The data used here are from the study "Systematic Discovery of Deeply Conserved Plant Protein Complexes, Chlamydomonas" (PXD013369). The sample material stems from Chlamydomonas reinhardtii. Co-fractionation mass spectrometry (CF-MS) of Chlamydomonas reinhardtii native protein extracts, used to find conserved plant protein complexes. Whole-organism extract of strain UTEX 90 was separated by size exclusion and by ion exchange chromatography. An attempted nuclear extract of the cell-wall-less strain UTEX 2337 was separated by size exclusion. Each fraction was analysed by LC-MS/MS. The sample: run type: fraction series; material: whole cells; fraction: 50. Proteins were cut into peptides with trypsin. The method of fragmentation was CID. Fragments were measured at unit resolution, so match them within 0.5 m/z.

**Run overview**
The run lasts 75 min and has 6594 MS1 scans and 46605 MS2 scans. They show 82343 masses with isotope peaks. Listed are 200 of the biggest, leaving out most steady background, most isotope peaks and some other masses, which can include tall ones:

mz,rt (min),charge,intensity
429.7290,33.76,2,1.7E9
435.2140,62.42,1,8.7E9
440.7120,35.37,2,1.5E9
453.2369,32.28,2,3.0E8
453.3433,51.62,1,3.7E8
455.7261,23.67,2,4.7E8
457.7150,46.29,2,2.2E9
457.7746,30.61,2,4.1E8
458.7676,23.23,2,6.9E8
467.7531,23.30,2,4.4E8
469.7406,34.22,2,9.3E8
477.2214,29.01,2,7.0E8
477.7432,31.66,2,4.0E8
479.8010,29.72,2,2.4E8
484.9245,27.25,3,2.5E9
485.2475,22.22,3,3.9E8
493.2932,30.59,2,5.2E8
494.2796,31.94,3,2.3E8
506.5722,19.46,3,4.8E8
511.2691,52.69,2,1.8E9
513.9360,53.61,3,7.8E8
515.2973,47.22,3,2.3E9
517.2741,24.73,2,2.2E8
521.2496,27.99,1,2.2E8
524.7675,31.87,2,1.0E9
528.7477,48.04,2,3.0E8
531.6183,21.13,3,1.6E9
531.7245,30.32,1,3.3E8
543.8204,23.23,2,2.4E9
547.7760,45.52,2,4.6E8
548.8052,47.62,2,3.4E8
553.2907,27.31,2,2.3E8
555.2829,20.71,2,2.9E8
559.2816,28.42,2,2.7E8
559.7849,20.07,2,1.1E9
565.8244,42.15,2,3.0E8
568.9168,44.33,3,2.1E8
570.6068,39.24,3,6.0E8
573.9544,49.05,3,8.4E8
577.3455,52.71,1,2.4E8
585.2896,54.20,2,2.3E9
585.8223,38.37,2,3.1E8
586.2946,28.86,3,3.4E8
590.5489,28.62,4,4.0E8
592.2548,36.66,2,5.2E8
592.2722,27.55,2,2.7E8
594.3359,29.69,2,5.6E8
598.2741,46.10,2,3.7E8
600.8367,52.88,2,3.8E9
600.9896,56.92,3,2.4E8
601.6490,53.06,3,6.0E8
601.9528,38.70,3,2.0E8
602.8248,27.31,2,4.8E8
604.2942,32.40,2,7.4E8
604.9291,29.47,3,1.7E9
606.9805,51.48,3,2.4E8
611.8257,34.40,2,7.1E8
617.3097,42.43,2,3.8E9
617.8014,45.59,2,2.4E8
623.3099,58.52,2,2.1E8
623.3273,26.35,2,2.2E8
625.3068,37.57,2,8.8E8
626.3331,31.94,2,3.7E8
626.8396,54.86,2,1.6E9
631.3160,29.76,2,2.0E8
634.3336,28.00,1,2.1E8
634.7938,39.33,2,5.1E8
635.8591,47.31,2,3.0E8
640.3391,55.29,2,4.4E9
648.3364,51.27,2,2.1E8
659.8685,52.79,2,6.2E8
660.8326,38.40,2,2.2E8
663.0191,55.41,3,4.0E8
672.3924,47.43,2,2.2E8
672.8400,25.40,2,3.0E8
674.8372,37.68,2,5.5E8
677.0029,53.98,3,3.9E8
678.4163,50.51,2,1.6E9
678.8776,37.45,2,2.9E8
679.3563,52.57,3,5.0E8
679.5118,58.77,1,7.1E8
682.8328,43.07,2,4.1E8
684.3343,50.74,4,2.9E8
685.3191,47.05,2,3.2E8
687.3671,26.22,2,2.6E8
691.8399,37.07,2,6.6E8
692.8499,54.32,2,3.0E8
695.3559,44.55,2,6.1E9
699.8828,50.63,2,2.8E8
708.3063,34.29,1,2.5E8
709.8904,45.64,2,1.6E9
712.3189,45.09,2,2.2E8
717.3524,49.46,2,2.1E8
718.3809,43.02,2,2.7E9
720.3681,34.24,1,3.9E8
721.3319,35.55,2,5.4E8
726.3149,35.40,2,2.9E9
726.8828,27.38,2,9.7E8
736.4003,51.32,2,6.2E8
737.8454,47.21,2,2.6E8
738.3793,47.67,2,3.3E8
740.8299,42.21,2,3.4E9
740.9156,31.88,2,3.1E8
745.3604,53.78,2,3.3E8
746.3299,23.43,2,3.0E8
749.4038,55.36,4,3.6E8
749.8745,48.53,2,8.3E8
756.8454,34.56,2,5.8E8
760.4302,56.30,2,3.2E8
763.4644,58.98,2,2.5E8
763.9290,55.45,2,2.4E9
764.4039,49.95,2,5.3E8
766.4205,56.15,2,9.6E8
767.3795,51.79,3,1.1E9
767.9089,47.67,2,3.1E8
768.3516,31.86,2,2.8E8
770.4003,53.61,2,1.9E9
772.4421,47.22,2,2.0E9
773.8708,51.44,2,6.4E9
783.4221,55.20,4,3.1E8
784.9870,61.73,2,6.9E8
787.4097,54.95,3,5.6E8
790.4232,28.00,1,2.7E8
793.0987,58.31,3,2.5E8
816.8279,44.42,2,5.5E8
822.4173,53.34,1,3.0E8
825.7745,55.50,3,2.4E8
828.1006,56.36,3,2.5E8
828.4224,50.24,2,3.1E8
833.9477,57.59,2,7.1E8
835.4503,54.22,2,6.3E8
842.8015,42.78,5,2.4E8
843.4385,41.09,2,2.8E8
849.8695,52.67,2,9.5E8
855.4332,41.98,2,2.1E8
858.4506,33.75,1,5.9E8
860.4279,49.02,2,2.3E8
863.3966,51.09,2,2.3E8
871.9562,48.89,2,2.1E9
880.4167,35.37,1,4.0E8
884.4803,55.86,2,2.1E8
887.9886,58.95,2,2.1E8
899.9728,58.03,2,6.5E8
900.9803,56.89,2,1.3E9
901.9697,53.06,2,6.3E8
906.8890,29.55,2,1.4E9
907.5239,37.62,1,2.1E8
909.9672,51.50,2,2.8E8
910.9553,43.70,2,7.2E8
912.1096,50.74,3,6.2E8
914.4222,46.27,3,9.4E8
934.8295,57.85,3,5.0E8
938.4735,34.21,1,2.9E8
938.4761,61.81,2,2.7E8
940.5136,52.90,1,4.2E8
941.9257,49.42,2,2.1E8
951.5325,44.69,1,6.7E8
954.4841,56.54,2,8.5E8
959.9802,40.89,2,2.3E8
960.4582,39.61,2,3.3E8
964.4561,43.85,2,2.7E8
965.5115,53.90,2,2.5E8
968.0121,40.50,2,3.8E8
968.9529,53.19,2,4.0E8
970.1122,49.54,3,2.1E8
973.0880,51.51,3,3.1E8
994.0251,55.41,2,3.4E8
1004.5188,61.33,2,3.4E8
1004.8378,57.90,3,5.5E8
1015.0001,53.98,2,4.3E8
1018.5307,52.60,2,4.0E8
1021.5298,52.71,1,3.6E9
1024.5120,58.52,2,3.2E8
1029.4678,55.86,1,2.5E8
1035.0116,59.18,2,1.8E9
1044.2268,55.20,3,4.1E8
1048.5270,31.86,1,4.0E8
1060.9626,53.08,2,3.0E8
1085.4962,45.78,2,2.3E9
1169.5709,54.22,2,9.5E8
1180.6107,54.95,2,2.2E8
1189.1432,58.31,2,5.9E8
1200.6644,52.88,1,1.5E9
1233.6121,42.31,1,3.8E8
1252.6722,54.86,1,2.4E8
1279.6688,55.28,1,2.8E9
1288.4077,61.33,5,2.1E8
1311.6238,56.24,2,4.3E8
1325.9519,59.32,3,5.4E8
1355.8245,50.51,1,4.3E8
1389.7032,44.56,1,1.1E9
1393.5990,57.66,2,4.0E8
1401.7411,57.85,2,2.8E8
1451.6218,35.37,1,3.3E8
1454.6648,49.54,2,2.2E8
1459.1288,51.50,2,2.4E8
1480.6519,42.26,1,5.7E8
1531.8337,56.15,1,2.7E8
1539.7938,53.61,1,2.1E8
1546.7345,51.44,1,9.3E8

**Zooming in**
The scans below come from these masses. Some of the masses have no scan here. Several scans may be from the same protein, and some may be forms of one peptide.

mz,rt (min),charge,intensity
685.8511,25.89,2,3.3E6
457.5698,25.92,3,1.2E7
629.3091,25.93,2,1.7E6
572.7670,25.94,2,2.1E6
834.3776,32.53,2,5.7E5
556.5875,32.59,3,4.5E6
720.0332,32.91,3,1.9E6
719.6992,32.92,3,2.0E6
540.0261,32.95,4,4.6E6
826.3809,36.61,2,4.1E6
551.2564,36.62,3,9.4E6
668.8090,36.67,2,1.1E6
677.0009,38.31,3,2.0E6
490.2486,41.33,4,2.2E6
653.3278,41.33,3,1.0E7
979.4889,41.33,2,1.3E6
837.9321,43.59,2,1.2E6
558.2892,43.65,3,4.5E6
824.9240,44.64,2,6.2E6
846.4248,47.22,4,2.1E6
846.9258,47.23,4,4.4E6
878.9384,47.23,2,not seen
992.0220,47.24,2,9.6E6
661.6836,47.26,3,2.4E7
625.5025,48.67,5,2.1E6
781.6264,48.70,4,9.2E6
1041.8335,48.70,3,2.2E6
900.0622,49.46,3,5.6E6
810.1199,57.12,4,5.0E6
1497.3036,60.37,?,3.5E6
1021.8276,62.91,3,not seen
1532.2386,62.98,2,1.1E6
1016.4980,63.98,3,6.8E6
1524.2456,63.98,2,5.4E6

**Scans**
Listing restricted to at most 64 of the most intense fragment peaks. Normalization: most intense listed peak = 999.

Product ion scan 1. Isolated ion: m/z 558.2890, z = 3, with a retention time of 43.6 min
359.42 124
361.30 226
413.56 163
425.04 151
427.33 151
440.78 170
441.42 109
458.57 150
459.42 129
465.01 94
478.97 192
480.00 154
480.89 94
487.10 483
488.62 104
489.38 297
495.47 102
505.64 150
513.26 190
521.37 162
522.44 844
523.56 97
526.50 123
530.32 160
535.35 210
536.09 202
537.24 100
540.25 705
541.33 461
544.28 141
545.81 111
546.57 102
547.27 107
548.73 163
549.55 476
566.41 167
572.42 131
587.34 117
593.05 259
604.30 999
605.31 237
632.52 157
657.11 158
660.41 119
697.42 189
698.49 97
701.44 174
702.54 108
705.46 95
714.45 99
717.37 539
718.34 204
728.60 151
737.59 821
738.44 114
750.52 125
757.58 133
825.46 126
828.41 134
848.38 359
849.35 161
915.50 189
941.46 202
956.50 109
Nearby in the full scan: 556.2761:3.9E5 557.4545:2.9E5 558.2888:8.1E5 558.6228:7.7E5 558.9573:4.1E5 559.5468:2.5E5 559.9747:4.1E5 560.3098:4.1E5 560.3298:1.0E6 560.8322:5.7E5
Best candidate: AKPIGVMQMLDQGER (prob. 99%)
What each peak is:
361.30: y3
604.30: y5
717.37: y6
848.38: y7
632.52: y11²⁺
737.59: y13²⁺
566.41: b6
697.42: b7
825.46: b8
413.56: b8²⁺
956.50: b9
478.97: b9²⁺
535.35: b10²⁺
593.05: b11²⁺
657.11: b12²⁺
605.31: y5 M+1
698.49: b7 M+1
718.34: y6 M+1
849.35: y7 M+1

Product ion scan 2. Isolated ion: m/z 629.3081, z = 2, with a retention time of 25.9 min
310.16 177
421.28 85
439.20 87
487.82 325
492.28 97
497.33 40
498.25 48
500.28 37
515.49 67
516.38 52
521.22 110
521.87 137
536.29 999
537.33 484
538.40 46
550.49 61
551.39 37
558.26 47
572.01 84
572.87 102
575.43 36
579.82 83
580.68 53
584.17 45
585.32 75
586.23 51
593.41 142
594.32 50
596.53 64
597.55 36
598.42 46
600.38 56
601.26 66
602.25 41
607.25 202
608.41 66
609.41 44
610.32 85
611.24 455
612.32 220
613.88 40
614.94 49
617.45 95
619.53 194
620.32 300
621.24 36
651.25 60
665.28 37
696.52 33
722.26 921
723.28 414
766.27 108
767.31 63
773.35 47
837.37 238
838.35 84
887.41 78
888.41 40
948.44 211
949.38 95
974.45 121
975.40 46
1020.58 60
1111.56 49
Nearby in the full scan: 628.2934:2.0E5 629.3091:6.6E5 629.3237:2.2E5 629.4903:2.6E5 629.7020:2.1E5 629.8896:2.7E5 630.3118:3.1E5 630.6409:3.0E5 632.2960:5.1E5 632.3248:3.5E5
Best candidate: IAVHADDPEYK (prob. 99%)
What each peak is:
310.16: y2
439.20: y3
536.29: y4
651.25: y5
766.27: y6
837.37: y7
974.45: y8
487.82: y8²⁺
572.87: y10²⁺
421.28: b4
492.28: b5
607.25: b6
722.26: b7
948.44: b9
1111.56: b10
620.32: precursor-H2O²⁺
608.41: b6 M+1
723.28: b7 M+1
767.31: y6 M+1
838.35: y7 M+1
949.38: b9 M+1
975.40: y8 M+1

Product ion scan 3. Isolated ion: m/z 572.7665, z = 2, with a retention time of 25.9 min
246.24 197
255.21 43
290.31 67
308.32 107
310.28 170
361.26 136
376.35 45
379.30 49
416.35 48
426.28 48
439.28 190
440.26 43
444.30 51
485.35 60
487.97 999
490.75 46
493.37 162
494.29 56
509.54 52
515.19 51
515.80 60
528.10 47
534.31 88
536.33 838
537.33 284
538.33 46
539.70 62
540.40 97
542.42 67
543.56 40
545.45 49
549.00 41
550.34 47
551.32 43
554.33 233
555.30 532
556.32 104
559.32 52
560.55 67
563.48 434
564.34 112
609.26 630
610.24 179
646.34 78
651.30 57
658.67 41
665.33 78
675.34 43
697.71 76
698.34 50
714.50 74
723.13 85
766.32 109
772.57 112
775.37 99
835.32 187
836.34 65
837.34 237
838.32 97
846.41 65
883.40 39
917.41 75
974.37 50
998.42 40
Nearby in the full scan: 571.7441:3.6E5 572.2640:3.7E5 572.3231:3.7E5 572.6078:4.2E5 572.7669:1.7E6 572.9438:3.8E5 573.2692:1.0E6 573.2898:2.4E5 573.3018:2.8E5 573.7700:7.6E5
Relative to scan 2, the neutral mass is about 113.08 Da lighter. The two peak together, so the shorter may have broken off the longer in the ion source. Recurring here: that scan's y2, y3, y4, y5, y6, y7, y8 and y8²⁺. Moved by the same mass: that scan's b4 to 308.32 (b3 here), b5 to 379.30 (b4 here), b6 to 494.29 (b5 here), b7 to 609.26 (b6 here), b9 to 835.32 (b8 here).
Best candidate: AVHADDPEYK (prob. 99%)
What each peak is:
310.28: y2
439.28: y3
536.33: y4
651.30: y5
766.32: y6
837.34: y7
974.37: y8
487.97: y8²⁺
308.32: b3
379.30: b4
494.29: b5
609.26: b6
835.32: b8
998.42: b9
290.31: b3-H2O
361.26: b4-H2O
563.48: precursor-H2O²⁺
440.26: y3 M+1
537.33: y4 M+1
610.24: b6 M+1
836.34: b8 M+1
838.32: y7 M+1

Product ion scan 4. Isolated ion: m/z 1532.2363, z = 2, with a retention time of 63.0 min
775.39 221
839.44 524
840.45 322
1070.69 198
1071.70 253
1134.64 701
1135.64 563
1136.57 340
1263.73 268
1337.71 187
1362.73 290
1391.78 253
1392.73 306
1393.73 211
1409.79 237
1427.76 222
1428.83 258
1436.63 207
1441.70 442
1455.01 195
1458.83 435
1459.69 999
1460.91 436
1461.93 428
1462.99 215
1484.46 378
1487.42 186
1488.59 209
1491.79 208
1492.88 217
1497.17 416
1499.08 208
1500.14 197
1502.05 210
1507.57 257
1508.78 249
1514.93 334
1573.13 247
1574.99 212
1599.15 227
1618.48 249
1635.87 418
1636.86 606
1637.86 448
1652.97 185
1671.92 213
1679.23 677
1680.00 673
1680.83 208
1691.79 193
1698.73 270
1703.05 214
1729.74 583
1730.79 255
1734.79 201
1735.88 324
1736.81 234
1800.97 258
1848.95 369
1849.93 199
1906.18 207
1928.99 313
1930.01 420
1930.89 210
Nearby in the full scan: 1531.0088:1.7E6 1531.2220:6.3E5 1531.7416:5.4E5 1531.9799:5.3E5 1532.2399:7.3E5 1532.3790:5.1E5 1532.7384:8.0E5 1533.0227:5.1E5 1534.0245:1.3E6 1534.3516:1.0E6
Best candidate: TLC(cam)EDGDPLDVLVLMQ(deam)EPVVPM(ox)C(cam)FLR (prob. 65%); TLC(cam)EDGDPLDVLVLMQEPVVPM(ox)C(cam)FLR with an M+1 precursor (prob. 20%)
Deamidation and a 13C precursor both add about 1 Da.
What each peak is, taking the likeliest candidate:
839.44: y6
1134.64: y9
1263.73: y10
1392.73: y11
1636.86: y13
1735.88: y14
1848.95: y15
1427.76: b13
1671.92: b15
1800.97: b16
1930.01: b17
1409.79: b13-H2O
840.45: y6 M+1
1135.64: y9 M+1
1393.73: y11 M+1
1637.86: y13 M+1
1736.81: y14 M+1
1849.93: y15 M+1
1930.89: b17 M+1

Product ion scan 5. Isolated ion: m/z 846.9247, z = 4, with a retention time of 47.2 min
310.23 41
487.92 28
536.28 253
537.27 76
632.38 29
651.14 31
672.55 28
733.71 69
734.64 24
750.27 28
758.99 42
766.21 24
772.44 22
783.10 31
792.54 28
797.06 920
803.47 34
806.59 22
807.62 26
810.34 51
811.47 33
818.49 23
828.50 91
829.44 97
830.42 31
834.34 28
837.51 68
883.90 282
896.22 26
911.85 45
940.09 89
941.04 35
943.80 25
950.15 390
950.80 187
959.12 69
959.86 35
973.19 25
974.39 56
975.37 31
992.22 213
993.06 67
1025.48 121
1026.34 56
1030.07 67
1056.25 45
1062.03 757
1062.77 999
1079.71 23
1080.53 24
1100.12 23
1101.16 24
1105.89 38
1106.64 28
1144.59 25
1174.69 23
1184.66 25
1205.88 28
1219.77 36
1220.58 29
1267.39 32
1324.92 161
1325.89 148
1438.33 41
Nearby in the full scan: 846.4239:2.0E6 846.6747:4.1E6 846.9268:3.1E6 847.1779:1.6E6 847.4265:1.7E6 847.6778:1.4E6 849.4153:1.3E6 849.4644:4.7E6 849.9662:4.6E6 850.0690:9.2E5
Best candidate: AKPIGVMQMLDQGERDDKLIAVHADDPEYK with an M+2 precursor (prob. 90%)
What each peak is:
310.23: y2
536.28: y4
837.51: y7
974.39: y8
1144.59: y10
1100.12: y19²⁺
940.09: y24³⁺
992.22: y26³⁺
1062.03: y28³⁺
1184.66: b11
950.15: b26³⁺
1025.48: b28³⁺
975.37: y8 M+1

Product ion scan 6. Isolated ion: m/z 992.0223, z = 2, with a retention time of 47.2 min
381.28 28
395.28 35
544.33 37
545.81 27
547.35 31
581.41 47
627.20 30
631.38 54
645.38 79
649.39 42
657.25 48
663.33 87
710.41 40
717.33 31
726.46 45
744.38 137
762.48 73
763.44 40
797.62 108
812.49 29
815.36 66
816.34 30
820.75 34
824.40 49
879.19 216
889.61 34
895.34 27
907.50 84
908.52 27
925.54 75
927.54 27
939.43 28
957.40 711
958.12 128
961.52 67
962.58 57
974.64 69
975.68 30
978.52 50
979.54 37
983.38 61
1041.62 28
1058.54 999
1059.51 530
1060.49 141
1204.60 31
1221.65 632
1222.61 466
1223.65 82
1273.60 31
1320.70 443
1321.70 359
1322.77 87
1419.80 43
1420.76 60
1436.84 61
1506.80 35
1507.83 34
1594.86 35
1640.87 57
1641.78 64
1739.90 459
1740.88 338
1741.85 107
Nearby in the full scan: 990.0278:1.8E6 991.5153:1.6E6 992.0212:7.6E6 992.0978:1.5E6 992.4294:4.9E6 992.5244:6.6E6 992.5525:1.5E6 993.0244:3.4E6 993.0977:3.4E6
Best candidate: ILYSSVVYPHNYGFVPK (prob. 99%)
What each peak is:
547.35: y5
710.41: y6
824.40: y7
961.52: y8
1058.54: y9
1221.65: y10
1320.70: y11
1506.80: y13
797.62: y14²⁺
879.19: y15²⁺
663.33: b6
762.48: b7
925.54: b8
1273.60: b11
1436.84: b12
1640.87: b14
1739.90: b15
1041.62: y9-NH3
1204.60: y10-NH3
645.38: b6-H2O
744.38: b7-H2O
907.50: b8-H2O
763.44: b7 M+1
1059.51: y9 M+1
1222.61: y10 M+1
1321.70: y11 M+1
1507.83: y13 M+1
1641.78: b14 M+1
1740.88: b15 M+1

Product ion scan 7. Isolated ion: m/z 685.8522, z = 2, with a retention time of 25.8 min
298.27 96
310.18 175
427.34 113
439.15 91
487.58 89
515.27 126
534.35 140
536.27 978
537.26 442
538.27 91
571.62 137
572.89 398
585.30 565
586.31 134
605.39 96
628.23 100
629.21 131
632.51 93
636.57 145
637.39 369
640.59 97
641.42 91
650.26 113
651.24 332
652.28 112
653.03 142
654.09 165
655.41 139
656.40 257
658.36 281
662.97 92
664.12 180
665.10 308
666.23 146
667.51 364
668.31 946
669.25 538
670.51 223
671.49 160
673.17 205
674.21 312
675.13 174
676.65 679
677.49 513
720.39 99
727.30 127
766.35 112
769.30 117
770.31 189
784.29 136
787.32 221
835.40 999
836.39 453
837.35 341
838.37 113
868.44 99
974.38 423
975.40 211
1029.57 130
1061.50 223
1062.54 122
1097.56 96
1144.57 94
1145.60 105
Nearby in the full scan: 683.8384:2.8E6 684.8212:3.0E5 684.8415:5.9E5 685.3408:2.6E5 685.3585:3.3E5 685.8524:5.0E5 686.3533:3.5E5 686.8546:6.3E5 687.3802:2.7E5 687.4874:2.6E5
Against scan 2, this peptide measures about 113.09 Da heavier. The two peak together, so the shorter may have broken off the longer in the ion source. Recurring here: that scan's y2, y3, y4, y5, y6, y7, y8 and y10²⁺. Moved by the same mass: scan 2's b4 to 534.35 (b5 here), b5 to 605.39 (b6 here), b6 to 720.39 (b7 here), b7 to 835.40 (b8 here), b9 to 1061.50 (b10 here).
Best candidate: LIAVHADDPEYK (prob. 99%)
What each peak is:
310.18: y2
439.15: y3
536.27: y4
651.24: y5
766.35: y6
837.35: y7
974.38: y8
1144.57: y10
572.89: y10²⁺
298.27: b3
534.35: b5
605.39: b6
720.39: b7
835.40: b8
1061.50: b10
676.65: precursor-H2O²⁺
537.26: y4 M+1
652.28: y5 M+1
836.39: b8 M+1
838.37: y7 M+1
975.40: y8 M+1
1062.54: b10 M+1

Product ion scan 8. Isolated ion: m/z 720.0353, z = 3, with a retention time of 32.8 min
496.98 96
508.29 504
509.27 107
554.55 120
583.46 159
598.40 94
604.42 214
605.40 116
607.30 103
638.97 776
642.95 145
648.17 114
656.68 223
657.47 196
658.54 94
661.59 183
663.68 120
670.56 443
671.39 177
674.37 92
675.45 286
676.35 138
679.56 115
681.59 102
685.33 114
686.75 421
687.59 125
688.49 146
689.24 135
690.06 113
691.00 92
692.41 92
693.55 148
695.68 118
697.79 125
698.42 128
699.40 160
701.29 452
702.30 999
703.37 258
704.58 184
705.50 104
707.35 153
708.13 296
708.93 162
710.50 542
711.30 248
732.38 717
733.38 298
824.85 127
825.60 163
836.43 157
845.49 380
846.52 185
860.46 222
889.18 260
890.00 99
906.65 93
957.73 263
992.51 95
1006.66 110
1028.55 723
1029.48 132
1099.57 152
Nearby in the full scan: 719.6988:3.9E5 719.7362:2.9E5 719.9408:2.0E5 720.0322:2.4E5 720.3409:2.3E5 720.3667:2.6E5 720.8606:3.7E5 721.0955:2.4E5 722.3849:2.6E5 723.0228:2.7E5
Best candidate: NEHKEVVVDDFLGAEEAKK with an M+1 precursor (prob. 99%)
What each peak is:
604.42: y5
675.45: y6
732.38: y7
845.49: y8
992.51: y9
496.98: y9²⁺
554.55: y10²⁺
661.59: y12²⁺
889.18: y16²⁺
957.73: y17²⁺
638.97: y17³⁺
836.43: b7
583.46: b10²⁺
906.65: b16²⁺
676.35: y6 M+1
733.38: y7 M+1
846.52: y8 M+1

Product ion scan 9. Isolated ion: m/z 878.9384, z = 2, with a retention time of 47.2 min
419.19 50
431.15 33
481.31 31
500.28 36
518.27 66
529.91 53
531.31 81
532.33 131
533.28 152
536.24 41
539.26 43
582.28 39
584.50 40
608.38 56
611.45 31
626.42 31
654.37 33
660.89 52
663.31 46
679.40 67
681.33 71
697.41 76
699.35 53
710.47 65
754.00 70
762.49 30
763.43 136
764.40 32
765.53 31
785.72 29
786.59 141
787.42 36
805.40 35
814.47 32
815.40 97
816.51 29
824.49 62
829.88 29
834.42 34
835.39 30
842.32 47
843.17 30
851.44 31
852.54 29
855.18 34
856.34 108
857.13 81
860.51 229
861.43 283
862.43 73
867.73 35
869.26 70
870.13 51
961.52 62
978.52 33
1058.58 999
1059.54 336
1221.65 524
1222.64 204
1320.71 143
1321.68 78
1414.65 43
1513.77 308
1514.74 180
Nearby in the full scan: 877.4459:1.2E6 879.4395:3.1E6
Compared with scan 6, this peptide measures about 226.17 Da lighter. Recurring here: that scan's y6, y7, y8, y9, y10 and y11. Shifted by that mass: that scan's b7 to 536.24 (b5 here), b8 to 699.35 (b6 here), b14 to 1414.65 (b12 here), b15 to 1513.77 (b13 here).
Best candidate: YSSVVYPHNYGFVPK (prob. 99%)
What each peak is:
710.47: y6
824.49: y7
961.52: y8
481.31: y8²⁺
1058.58: y9
529.91: y9²⁺
1221.65: y10
611.45: y10²⁺
1320.71: y11
660.89: y11²⁺
754.00: y13²⁺
536.24: b5
699.35: b6
1414.65: b12
1513.77: b13
419.19: b4-H2O
518.27: b5-H2O
681.33: b6-H2O
1059.54: y9 M+1
1222.64: y10 M+1
1321.68: y11 M+1
1514.74: b13 M+1

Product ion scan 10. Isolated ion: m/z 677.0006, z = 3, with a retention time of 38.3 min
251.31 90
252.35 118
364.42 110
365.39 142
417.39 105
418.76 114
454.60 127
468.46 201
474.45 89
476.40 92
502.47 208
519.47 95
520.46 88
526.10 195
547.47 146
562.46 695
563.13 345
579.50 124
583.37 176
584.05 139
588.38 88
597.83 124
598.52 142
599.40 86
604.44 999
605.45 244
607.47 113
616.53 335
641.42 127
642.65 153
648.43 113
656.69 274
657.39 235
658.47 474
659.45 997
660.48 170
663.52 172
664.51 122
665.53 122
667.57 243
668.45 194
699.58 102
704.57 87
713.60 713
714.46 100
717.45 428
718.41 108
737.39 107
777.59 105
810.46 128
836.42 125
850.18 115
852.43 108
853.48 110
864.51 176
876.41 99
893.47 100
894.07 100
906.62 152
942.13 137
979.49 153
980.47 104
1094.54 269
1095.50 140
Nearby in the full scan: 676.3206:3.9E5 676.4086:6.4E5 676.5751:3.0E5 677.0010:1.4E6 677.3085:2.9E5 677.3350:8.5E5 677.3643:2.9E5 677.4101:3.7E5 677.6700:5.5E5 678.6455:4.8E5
Best candidate: NEHKEVVVDDFLGAEEAK (prob. 99%)
What each peak is:
604.44: y6
717.45: y7
864.51: y8
979.49: y9
1094.54: y10
893.47: y16²⁺
737.39: b6
836.42: b7
418.76: b7²⁺
468.46: b8²⁺
526.10: b9²⁺
583.37: b10²⁺
713.60: b12²⁺
777.59: b14²⁺
906.62: b16²⁺
942.13: b17²⁺
704.57: b12-H2O²⁺
605.45: y6 M+1
718.41: y7 M+1
980.47: y9 M+1
1095.50: y10 M+1

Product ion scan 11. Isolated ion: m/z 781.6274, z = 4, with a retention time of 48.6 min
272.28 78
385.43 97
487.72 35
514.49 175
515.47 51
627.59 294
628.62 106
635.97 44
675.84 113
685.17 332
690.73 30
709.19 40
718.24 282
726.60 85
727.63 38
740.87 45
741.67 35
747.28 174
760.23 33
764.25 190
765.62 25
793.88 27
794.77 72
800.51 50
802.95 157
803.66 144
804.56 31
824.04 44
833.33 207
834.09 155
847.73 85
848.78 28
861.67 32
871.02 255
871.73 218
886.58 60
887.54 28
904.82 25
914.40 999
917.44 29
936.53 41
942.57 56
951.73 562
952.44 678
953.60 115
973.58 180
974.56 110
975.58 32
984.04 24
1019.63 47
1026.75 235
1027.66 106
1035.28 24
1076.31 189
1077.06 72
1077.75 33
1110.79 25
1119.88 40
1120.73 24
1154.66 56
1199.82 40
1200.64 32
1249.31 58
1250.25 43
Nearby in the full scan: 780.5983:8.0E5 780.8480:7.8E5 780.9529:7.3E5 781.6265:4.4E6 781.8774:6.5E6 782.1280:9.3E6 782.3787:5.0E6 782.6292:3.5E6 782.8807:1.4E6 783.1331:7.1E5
Best candidate: GTASHPWHDLHPGNDAPNFVSC(cam)VIEIPR (prob. 90%)
What each peak is:
272.28: y2
385.43: y3
514.49: y4
627.59: y5
726.60: y6
886.58: y7
973.58: y8
847.73: b16²⁺
952.44: b18²⁺
1026.75: b19²⁺
1076.31: b20²⁺
1119.88: b21²⁺
1199.82: b22²⁺
1249.31: b23²⁺
833.33: b23³⁺
871.02: b24³⁺
951.73: b26³⁺
802.95: b15-H2O²⁺
515.47: y4 M+1
628.62: y5 M+1
727.63: y6 M+1
887.54: y7 M+1
974.56: y8 M+1

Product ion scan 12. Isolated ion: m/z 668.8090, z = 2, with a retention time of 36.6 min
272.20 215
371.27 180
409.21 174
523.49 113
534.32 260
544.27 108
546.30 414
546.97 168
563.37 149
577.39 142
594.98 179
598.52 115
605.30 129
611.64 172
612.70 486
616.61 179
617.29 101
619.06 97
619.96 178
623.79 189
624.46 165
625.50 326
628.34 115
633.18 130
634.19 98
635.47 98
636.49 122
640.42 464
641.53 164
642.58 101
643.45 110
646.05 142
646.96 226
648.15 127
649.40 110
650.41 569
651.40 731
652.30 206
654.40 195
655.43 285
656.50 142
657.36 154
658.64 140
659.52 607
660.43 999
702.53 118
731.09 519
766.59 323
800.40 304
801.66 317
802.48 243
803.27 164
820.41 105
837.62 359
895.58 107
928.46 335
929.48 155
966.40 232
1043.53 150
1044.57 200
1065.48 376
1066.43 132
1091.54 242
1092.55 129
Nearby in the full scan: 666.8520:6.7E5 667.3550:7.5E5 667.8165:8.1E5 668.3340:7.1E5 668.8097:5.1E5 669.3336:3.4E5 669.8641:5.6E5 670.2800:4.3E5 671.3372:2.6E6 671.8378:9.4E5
Best candidate: NMYQEHYVPR (prob. 99%)
What each peak is:
272.20: y2
371.27: y3
534.32: y4
800.40: y6
928.46: y7
1091.54: y8
546.30: y8²⁺
409.21: b3
966.40: b7
1065.48: b8
659.52: precursor-H2O²⁺
929.48: y7 M+1
1066.43: b8 M+1
1092.55: y8 M+1

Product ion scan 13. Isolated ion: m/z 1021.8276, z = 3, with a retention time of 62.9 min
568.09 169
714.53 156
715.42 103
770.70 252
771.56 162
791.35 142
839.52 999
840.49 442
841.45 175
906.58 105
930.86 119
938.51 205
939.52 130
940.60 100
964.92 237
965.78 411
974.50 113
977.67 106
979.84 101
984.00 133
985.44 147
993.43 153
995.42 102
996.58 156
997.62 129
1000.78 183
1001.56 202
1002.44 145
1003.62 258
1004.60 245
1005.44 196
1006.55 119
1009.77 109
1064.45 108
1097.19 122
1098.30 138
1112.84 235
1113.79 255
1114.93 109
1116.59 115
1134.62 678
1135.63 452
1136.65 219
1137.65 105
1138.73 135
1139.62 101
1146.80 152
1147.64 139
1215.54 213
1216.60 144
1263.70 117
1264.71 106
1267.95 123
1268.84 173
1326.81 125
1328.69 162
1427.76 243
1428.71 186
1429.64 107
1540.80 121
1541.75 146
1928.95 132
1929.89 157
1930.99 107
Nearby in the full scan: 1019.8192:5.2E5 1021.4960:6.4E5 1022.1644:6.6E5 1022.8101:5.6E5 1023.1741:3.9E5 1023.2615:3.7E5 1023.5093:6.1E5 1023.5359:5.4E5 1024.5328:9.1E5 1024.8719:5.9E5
Best candidate: TLC(cam)EDGDPLDVLVLMQEPVVPM(ox)C(cam)FLR with an M+1 precursor (prob. 85%)
What each peak is:
839.52: y6
938.51: y7
1134.62: y9
568.09: y9²⁺
1263.70: y10
974.50: y16²⁺
791.35: b7
1001.56: b9
1116.59: b10
1215.54: b11
1328.69: b12
1427.76: b13
714.53: b13²⁺
1540.80: b14
1928.95: b17
1112.84: b20²⁺
840.49: y6 M+1
939.52: y7 M+1
1002.44: b9 M+1
1135.63: y9 M+1
1216.60: b11 M+1
1264.71: y10 M+1
1428.71: b13 M+1
1929.89: b17 M+1

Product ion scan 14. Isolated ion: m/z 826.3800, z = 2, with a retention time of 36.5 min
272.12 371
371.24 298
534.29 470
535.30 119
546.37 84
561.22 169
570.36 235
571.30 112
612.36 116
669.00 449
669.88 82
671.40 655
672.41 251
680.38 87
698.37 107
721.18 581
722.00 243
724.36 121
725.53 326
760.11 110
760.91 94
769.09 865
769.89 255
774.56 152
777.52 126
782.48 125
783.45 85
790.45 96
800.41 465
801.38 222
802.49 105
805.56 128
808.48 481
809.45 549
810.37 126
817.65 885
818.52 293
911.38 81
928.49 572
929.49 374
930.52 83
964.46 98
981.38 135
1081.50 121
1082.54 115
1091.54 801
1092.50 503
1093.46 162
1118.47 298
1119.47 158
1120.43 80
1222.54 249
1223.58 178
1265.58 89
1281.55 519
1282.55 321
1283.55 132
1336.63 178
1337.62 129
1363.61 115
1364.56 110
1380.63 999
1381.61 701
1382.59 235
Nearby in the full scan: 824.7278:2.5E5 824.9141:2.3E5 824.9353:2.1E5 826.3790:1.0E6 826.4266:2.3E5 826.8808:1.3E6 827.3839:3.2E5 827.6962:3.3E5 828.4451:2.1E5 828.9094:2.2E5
Against scan 12, this peptide measures about 315.14 Da heavier. Shared peaks include that scan's y2, y3, y4, y6, y7, y8 and y8²⁺. Moved by the same mass: that scan's b3 to 724.36 (b6 here), b7 to 1281.55 (b10 here), b8 to 1380.63 (b11 here).
Best candidate: DSLNMYQEHYVPR (prob. 99%)
What each peak is:
272.12: y2
371.24: y3
534.29: y4
671.40: y5
800.41: y6
928.49: y7
1091.54: y8
546.37: y8²⁺
1222.54: y9
1336.63: y10
669.00: y10²⁺
725.53: y11²⁺
769.09: y12²⁺
561.22: b5
724.36: b6
981.38: b8
1118.47: b9
1281.55: b10
1380.63: b11
964.46: b8-NH3
1363.61: b11-NH3
817.65: precursor-H2O²⁺
535.30: y4 M+1
672.41: y5 M+1
801.38: y6 M+1
929.49: y7 M+1
1092.50: y8 M+1
1119.47: b9 M+1
1223.58: y9 M+1
1282.55: b10 M+1
1337.62: y10 M+1
1364.56: b11-NH3 M+1
1381.61: b11 M+1

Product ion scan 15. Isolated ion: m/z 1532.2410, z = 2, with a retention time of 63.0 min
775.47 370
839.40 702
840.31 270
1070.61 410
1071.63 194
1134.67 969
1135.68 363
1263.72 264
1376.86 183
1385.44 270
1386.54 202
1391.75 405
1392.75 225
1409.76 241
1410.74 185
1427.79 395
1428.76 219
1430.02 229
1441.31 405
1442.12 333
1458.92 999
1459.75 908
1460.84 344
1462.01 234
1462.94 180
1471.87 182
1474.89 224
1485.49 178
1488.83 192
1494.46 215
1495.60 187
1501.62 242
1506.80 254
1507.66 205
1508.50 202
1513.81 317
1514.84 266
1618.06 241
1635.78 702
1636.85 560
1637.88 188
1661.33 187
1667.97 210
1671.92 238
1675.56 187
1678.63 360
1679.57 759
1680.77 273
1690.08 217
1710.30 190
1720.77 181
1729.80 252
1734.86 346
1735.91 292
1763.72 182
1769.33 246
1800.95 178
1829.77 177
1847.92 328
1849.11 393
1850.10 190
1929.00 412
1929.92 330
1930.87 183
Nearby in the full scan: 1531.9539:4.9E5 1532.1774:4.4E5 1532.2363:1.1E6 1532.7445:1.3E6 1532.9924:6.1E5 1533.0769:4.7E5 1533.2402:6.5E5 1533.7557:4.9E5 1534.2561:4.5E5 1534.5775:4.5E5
Best candidate: TLC(cam)EDGDPLDVLVLMQEPVVPM(ox)C(cam)FLR with an M+1 precursor (prob. 90%)
What each peak is:
839.40: y6
1134.67: y9
1263.72: y10
1391.75: y11
1635.78: y13
1734.86: y14
1847.92: y15
1427.79: b13
1671.92: b15
1929.00: b17
1409.76: b13-H2O
840.31: y6 M+1
1135.68: y9 M+1
1392.75: y11 M+1
1410.74: b13-H2O M+1
1428.76: b13 M+1
1636.85: y13 M+1
1735.91: y14 M+1
1849.11: y15 M+1
1929.92: b17 M+1

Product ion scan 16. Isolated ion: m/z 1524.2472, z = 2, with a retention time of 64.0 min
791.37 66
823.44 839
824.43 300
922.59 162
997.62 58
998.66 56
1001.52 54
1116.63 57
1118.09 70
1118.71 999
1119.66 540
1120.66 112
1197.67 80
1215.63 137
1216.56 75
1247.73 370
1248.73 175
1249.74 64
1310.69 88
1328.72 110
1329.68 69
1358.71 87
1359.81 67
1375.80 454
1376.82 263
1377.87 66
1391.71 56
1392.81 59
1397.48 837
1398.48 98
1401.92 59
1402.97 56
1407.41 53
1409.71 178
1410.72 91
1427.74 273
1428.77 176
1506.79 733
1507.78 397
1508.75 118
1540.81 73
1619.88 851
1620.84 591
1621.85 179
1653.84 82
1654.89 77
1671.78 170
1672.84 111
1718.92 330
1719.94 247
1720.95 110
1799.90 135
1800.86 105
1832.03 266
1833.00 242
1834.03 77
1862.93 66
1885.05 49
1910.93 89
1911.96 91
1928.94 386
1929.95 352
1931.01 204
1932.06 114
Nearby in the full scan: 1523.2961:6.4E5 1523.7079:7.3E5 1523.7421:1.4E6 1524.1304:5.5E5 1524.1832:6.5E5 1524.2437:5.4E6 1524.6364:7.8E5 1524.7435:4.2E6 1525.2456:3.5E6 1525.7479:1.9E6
Best candidate: TLC(cam)EDGDPLDVLVLMQEPVVPMC(cam)FLR with an M+1 precursor (prob. 90%)
What each peak is:
823.44: y6
922.59: y7
1118.71: y9
1247.73: y10
1375.80: y11
1506.79: y12
1619.88: y13
1718.92: y14
1832.03: y15
791.37: b7
1001.52: b9
1116.63: b10
1215.63: b11
1328.72: b12
1427.74: b13
1540.81: b14
1671.78: b15
1799.90: b16
1928.94: b17
1358.71: y11-NH3
1197.67: b11-H2O
1310.69: b12-H2O
1409.71: b13-H2O
1653.84: b15-H2O
1910.93: b17-H2O
824.43: y6 M+1
1119.66: y9 M+1
1216.56: b11 M+1
1248.73: y10 M+1
1329.68: b12 M+1
1359.81: y11-NH3 M+1
1376.82: y11 M+1
1410.72: b13-H2O M+1
1428.77: b13 M+1
1507.78: y12 M+1
1620.84: y13 M+1
1654.89: b15-H2O M+1
1672.84: b15 M+1
1719.94: y14 M+1
1800.86: b16 M+1
1833.00: y15 M+1
1929.95: b17 M+1

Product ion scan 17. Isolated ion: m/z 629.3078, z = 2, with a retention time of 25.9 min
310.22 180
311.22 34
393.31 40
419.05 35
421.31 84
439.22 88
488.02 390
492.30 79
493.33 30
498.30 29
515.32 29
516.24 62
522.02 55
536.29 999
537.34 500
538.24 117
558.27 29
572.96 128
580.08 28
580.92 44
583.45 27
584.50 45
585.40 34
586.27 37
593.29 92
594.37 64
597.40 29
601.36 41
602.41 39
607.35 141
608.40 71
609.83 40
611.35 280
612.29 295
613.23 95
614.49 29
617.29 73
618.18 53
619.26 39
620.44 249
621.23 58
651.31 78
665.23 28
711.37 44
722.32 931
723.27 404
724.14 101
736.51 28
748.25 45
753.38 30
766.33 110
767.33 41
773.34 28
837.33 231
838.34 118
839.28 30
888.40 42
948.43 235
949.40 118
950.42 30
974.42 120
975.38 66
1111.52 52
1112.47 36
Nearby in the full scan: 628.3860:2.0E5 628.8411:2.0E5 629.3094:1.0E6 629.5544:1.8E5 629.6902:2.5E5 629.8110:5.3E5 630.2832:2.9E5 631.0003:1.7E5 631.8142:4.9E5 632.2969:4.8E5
Same precursor as scan 2 and at about the same time. Recurring here: that scan's y3, y4, y5, y6, y7, y8, y8²⁺ and y10²⁺.
Best candidate: IAVHADDPEYK (prob. 99%)
What each peak is:
310.22: y2
439.22: y3
536.29: y4
651.31: y5
766.33: y6
837.33: y7
974.42: y8
488.02: y8²⁺
572.96: y10²⁺
421.31: b4
492.30: b5
607.35: b6
722.32: b7
948.43: b9
1111.52: b10
748.25: y6-H2O
393.31: a4
620.44: precursor-H2O²⁺
493.33: b5 M+1
608.40: b6 M+1
723.27: b7 M+1
767.33: y6 M+1
838.34: y7 M+1
949.40: b9 M+1
975.38: y8 M+1
1112.47: b10 M+1

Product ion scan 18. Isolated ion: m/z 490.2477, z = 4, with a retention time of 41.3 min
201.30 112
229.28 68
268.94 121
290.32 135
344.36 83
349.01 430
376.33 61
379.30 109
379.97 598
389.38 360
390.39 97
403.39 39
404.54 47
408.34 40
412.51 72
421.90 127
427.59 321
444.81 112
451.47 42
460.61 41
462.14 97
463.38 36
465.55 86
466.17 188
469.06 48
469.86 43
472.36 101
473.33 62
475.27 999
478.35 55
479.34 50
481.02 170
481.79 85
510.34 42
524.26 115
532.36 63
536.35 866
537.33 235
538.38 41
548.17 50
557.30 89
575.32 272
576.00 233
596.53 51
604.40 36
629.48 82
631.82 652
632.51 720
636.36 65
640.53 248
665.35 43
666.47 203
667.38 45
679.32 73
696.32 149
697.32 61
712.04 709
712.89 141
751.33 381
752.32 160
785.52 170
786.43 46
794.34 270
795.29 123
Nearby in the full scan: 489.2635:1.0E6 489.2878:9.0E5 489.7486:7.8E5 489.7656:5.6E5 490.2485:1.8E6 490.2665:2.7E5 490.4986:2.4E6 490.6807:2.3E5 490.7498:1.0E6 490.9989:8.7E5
Best candidate: VKYELDKDTGLC(cam)FVDR (prob. 90%)
What each peak is:
290.32: y2
389.38: y3
536.35: y4
268.94: y4²⁺
696.32: y5
349.01: y5²⁺
575.32: b10²⁺
631.82: b11²⁺
421.90: b11³⁺
712.04: b12²⁺
475.27: b12³⁺
785.52: b13²⁺
524.26: b13³⁺
557.30: b14³⁺
390.39: y3 M+1
537.33: y4 M+1
697.32: y5 M+1

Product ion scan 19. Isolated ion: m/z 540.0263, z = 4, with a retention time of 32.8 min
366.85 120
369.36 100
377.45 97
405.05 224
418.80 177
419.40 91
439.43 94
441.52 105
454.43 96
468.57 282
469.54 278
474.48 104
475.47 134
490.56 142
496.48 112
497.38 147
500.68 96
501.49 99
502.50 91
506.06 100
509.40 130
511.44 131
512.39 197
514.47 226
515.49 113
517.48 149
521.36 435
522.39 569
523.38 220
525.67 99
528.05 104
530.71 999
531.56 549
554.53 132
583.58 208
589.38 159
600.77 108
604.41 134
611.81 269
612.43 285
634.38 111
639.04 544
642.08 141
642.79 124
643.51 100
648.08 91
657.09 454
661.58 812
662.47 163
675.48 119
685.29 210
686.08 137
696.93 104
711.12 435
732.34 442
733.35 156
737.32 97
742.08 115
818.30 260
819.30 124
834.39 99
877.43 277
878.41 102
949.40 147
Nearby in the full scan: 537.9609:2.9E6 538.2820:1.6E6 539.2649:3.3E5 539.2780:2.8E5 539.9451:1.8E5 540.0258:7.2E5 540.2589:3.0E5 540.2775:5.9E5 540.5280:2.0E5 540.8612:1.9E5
Relative to scan 10, this peptide measures about 128.10 Da heavier. Recurring here: scan 10's b6, b9²⁺ and b10²⁺. Shifted by that mass: that scan's y6 to 732.34 (y7 here).
Best candidate: NEHKEVVVDDFLGAEEAKK (prob. 99%)
What each peak is:
475.47: y4
604.41: y5
675.48: y6
732.34: y7
554.53: y10²⁺
611.81: y11²⁺
661.58: y12²⁺
711.12: y13²⁺
639.04: y17³⁺
737.32: b6
369.36: b6²⁺
525.67: b9²⁺
583.58: b10²⁺
657.09: b11²⁺
742.08: b13²⁺
733.35: y7 M+1

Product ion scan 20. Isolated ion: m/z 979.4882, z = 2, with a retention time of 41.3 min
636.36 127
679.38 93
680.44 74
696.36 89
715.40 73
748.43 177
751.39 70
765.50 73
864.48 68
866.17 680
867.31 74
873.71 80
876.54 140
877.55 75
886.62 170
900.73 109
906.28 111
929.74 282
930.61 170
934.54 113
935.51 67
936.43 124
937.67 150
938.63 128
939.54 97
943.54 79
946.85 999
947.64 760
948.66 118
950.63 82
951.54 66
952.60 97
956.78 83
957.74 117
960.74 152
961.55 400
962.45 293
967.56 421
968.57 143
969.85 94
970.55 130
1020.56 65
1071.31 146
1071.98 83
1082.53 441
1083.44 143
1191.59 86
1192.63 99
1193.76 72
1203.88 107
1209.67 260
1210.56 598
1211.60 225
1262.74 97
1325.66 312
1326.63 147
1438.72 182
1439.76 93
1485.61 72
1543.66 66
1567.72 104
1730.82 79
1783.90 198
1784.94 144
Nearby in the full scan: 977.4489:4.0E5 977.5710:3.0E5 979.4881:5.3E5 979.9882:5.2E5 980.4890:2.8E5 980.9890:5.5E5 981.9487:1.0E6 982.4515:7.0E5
Best candidate: VKYELDKDTGLC(cam)FVDR (prob. 99%)
What each peak is:
696.36: y5
967.56: y8
1082.53: y9
1210.56: y10
1325.66: y11
1438.72: y12
1567.72: y13
1730.82: y14
866.17: y14²⁺
748.43: b6
876.54: b7
1262.74: b11
1783.90: b15
679.38: y5-NH3
1192.63: y10-H2O
970.55: precursor-H2O²⁺
877.55: b7 M+1
968.57: y8 M+1
1083.44: y9 M+1
1193.76: y10-H2O M+1
1211.60: y10 M+1
1326.63: y11 M+1
1439.76: y12 M+1
1784.94: b15 M+1

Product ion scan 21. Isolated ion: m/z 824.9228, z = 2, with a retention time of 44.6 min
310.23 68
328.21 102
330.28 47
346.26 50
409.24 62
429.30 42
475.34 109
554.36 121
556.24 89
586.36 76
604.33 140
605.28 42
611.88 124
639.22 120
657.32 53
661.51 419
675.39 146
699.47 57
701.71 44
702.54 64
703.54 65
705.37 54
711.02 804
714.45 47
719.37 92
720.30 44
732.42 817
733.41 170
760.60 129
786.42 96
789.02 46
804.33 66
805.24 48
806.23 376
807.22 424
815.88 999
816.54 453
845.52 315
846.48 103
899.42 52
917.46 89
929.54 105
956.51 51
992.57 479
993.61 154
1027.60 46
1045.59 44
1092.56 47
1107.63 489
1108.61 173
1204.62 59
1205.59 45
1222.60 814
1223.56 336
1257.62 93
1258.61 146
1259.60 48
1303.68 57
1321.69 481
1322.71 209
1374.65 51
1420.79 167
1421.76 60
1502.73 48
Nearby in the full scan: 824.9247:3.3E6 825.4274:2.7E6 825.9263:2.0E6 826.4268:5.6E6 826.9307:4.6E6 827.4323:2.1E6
Against scan 19, this peptide measures about 508.25 Da lighter. Shared peaks include scan 19's y4, y5, y6, y7, y10²⁺, y11²⁺, y12²⁺ and y13²⁺.
Best candidate: EVVVDDFLGAEEAKK (prob. 99%)
What each peak is:
346.26: y3
475.34: y4
604.33: y5
675.39: y6
732.42: y7
845.52: y8
992.57: y9
1107.63: y10
554.36: y10²⁺
1222.60: y11
611.88: y11²⁺
1321.69: y12
661.51: y12²⁺
1420.79: y13
711.02: y13²⁺
760.60: y14²⁺
328.21: b3
657.32: b6
804.33: b7
917.46: b8
1045.59: b10
1374.65: b13
1502.73: b14
586.36: y5-H2O
714.45: y7-H2O
1204.62: y11-H2O
310.23: b3-H2O
409.24: b4-H2O
639.22: b6-H2O
786.42: b7-H2O
899.42: b8-H2O
956.51: b9-H2O
1027.60: b10-H2O
815.88: precursor-H2O²⁺
605.28: y5 M+1
733.41: y7 M+1
846.48: y8 M+1
993.61: y9 M+1
1108.61: y10 M+1
1223.56: y11 M+1
1322.71: y12 M+1
1421.76: y13 M+1

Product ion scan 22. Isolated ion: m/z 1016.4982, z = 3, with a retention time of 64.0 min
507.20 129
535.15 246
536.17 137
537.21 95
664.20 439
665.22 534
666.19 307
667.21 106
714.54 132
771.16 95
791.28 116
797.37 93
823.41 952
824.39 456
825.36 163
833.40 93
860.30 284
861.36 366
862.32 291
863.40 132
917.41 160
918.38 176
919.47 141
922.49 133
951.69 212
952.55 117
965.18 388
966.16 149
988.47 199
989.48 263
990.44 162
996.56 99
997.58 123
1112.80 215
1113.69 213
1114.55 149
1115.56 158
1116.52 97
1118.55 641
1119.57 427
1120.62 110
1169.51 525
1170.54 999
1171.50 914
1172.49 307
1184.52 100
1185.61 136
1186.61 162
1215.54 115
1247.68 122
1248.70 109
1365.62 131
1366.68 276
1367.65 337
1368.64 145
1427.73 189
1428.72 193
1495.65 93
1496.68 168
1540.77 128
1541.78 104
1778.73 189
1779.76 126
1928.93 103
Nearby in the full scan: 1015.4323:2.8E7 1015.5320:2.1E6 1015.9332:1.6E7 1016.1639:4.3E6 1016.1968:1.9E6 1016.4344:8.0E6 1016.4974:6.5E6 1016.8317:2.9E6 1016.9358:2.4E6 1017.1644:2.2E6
Best candidate: TLC(cam)EDGDPLDVLVLMQEPVVPMC(cam)FLR with an M+1 precursor (prob. 90%)
What each peak is:
823.41: y6
922.49: y7
1118.55: y9
1247.68: y10
1186.61: y20²⁺
791.28: b7
1215.54: b11
1427.73: b13
714.54: b13²⁺
1540.77: b14
771.16: b14²⁺
1928.93: b17
965.18: b17²⁺
1112.80: b20²⁺
860.30: y14²⁺ or a8
824.39: y6 M+1
1119.57: y9 M+1
1248.70: y10 M+1
1428.72: b13 M+1
1541.78: b14 M+1

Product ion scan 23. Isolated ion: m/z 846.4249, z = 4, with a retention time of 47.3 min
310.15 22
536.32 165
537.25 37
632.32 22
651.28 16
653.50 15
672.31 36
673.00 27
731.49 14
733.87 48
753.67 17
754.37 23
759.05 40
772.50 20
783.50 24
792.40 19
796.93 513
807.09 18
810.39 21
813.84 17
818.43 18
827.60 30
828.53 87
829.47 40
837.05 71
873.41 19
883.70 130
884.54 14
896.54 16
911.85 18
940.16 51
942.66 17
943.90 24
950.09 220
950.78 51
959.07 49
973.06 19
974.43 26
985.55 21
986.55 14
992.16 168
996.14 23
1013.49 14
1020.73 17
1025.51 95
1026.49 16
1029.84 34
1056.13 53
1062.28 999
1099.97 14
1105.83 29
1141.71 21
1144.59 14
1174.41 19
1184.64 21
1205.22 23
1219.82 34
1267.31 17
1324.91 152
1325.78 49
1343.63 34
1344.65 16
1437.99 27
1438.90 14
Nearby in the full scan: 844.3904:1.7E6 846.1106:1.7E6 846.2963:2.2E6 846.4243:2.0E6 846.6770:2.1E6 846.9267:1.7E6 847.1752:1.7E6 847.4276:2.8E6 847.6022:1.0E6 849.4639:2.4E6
Compared with scan 7, the neutral mass is about 2011.98 Da heavier. Recurring here: scan 7's y2, y4 and y8.
Best candidate: AKPIGVMQMLDQGERDDKLIAVHADDPEYK (prob. 99%)
What each peak is:
310.15: y2
536.32: y4
974.43: y8
733.87: y19³⁺
1343.63: y23²⁺
992.16: y26³⁺
1062.28: y28³⁺
1184.64: b11
950.09: b26³⁺
1025.51: b28³⁺

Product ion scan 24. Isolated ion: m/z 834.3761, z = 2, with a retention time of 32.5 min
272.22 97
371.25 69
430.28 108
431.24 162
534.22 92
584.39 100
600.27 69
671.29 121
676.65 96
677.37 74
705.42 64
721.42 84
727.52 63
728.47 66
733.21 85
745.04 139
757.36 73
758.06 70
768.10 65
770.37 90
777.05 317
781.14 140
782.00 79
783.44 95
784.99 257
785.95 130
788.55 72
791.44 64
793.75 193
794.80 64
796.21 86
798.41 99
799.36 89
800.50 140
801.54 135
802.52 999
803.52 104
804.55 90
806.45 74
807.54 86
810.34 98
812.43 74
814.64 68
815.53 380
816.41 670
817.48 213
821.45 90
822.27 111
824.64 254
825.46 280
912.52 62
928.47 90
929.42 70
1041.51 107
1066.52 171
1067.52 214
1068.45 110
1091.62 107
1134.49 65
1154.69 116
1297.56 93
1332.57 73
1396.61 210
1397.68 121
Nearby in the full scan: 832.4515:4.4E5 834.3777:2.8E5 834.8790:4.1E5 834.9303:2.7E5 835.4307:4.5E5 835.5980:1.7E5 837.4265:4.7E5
Compared with scan 14, this peptide measures about 15.99 Da heavier. The peaks in common include that scan's y2, y3, y5, y6, y7 and y8. Moved by the same mass, divided by the ion's charge: scan 14's b9 to 1134.49, b10 to 1297.56, b11 to 1396.61, y12²⁺ to 777.05.
Best candidate: DSLNM(ox)YQEHYVPR (prob. 99%)
What each peak is:
272.22: y2
371.25: y3
671.29: y5
800.50: y6
928.47: y7
1091.62: y8
777.05: y12²⁺
430.28: b4
1134.49: b9
1297.56: b10
1396.61: b11
783.44: y6-NH3
768.10: y12-H2O²⁺
825.46: precursor-H2O²⁺
1397.68: b11 M+1

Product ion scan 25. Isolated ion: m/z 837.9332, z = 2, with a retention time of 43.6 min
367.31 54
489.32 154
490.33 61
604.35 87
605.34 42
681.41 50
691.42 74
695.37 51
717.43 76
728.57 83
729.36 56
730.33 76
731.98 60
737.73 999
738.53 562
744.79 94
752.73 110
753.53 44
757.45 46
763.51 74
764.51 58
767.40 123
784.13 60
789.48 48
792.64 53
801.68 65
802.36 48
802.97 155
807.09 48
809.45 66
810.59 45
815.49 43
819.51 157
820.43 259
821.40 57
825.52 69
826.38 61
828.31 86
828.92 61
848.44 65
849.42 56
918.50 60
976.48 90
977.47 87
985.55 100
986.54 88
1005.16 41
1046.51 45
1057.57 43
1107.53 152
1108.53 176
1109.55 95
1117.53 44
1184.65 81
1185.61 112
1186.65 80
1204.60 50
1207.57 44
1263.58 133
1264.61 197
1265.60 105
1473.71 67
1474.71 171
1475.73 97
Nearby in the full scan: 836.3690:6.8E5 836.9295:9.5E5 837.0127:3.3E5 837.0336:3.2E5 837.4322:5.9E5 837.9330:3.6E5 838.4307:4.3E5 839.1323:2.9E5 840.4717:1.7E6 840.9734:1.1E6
Best candidate: AKPIGVMQMLDQGER with an M+2 precursor (prob. 98%)
What each peak is:
489.32: y4
604.35: y5
717.43: y6
848.44: y7
976.48: y8
1107.53: y9
1263.58: y11
1473.71: y13
737.73: y13²⁺
801.68: y14²⁺
825.52: b8
1184.65: b11
728.57: y13-H2O²⁺
490.33: y4 M+1
605.34: y5 M+1

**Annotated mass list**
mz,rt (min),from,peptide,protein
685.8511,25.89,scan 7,LIAVHADDPEYK,ppa2
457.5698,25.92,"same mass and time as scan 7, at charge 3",LIAVHADDPEYK,ppa2
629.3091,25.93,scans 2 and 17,IAVHADDPEYK,ppa2
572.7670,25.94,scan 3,AVHADDPEYK,ppa2
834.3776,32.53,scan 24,DSLNM(ox)YQEHYVPR,ppa2
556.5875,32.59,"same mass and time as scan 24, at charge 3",DSLNM(ox)YQEHYVPR,ppa2
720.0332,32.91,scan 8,NEHKEVVVDDFLGAEEAKK with an M+1 precursor,ppa2
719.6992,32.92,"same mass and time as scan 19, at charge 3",NEHKEVVVDDFLGAEEAKK,ppa2
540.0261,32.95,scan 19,NEHKEVVVDDFLGAEEAKK,ppa2
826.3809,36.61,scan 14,DSLNMYQEHYVPR,ppa2
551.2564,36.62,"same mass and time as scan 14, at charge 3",DSLNMYQEHYVPR,ppa2
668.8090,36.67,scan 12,NMYQEHYVPR,ppa2
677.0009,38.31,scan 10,NEHKEVVVDDFLGAEEAK,ppa2
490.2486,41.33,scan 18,VKYELDKDTGLC(cam)FVDR,ppa2
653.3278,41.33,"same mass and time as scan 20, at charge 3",VKYELDKDTGLC(cam)FVDR,ppa2
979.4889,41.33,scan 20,VKYELDKDTGLC(cam)FVDR,ppa2
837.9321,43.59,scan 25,AKPIGVMQMLDQGER with an M+2 precursor,ppa2
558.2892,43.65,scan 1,AKPIGVMQMLDQGER,ppa2
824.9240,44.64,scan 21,EVVVDDFLGAEEAKK,ppa2
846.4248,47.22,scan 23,AKPIGVMQMLDQGERDDKLIAVHADDPEYK,ppa2
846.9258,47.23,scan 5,AKPIGVMQMLDQGERDDKLIAVHADDPEYK with an M+2 precursor,ppa2
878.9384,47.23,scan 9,YSSVVYPHNYGFVPK,ppa2
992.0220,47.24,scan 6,ILYSSVVYPHNYGFVPK,ppa2
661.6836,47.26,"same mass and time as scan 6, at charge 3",ILYSSVVYPHNYGFVPK,ppa2
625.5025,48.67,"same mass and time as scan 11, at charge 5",GTASHPWHDLHPGNDAPNFVSC(cam)VIEIPR,ppa2
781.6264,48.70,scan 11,GTASHPWHDLHPGNDAPNFVSC(cam)VIEIPR,ppa2
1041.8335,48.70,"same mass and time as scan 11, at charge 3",GTASHPWHDLHPGNDAPNFVSC(cam)VIEIPR,ppa2
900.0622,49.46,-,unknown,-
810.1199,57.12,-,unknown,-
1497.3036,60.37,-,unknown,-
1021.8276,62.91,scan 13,TLC(cam)EDGDPLDVLVLMQEPVVPM(ox)C(cam)FLR with an M+1 precursor,ppa2
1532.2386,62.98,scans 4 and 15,TLC(cam)EDGDPLDVLVLMQEPVVPM(ox)C(cam)FLR with an M+1 precursor,ppa2
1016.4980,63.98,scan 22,TLC(cam)EDGDPLDVLVLMQEPVVPMC(cam)FLR with an M+1 precursor,ppa2
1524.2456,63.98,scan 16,TLC(cam)EDGDPLDVLVLMQEPVVPMC(cam)FLR with an M+1 precursor,ppa2

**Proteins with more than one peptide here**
- Scans 1, 2, 3, 4, 5, 6, 7, 8, 9, 10, 11, 12, 13, 14, 15, 16, 17, 18, 19, 20, 21, 22, 23, 24 and 25: 15 peptides of Soluble inorganic pyrophosphatase 2 (ppa2, Q949J1). These scans cover residues 6-33, 37-125, 151-169 and 173-185 of its 192 residues.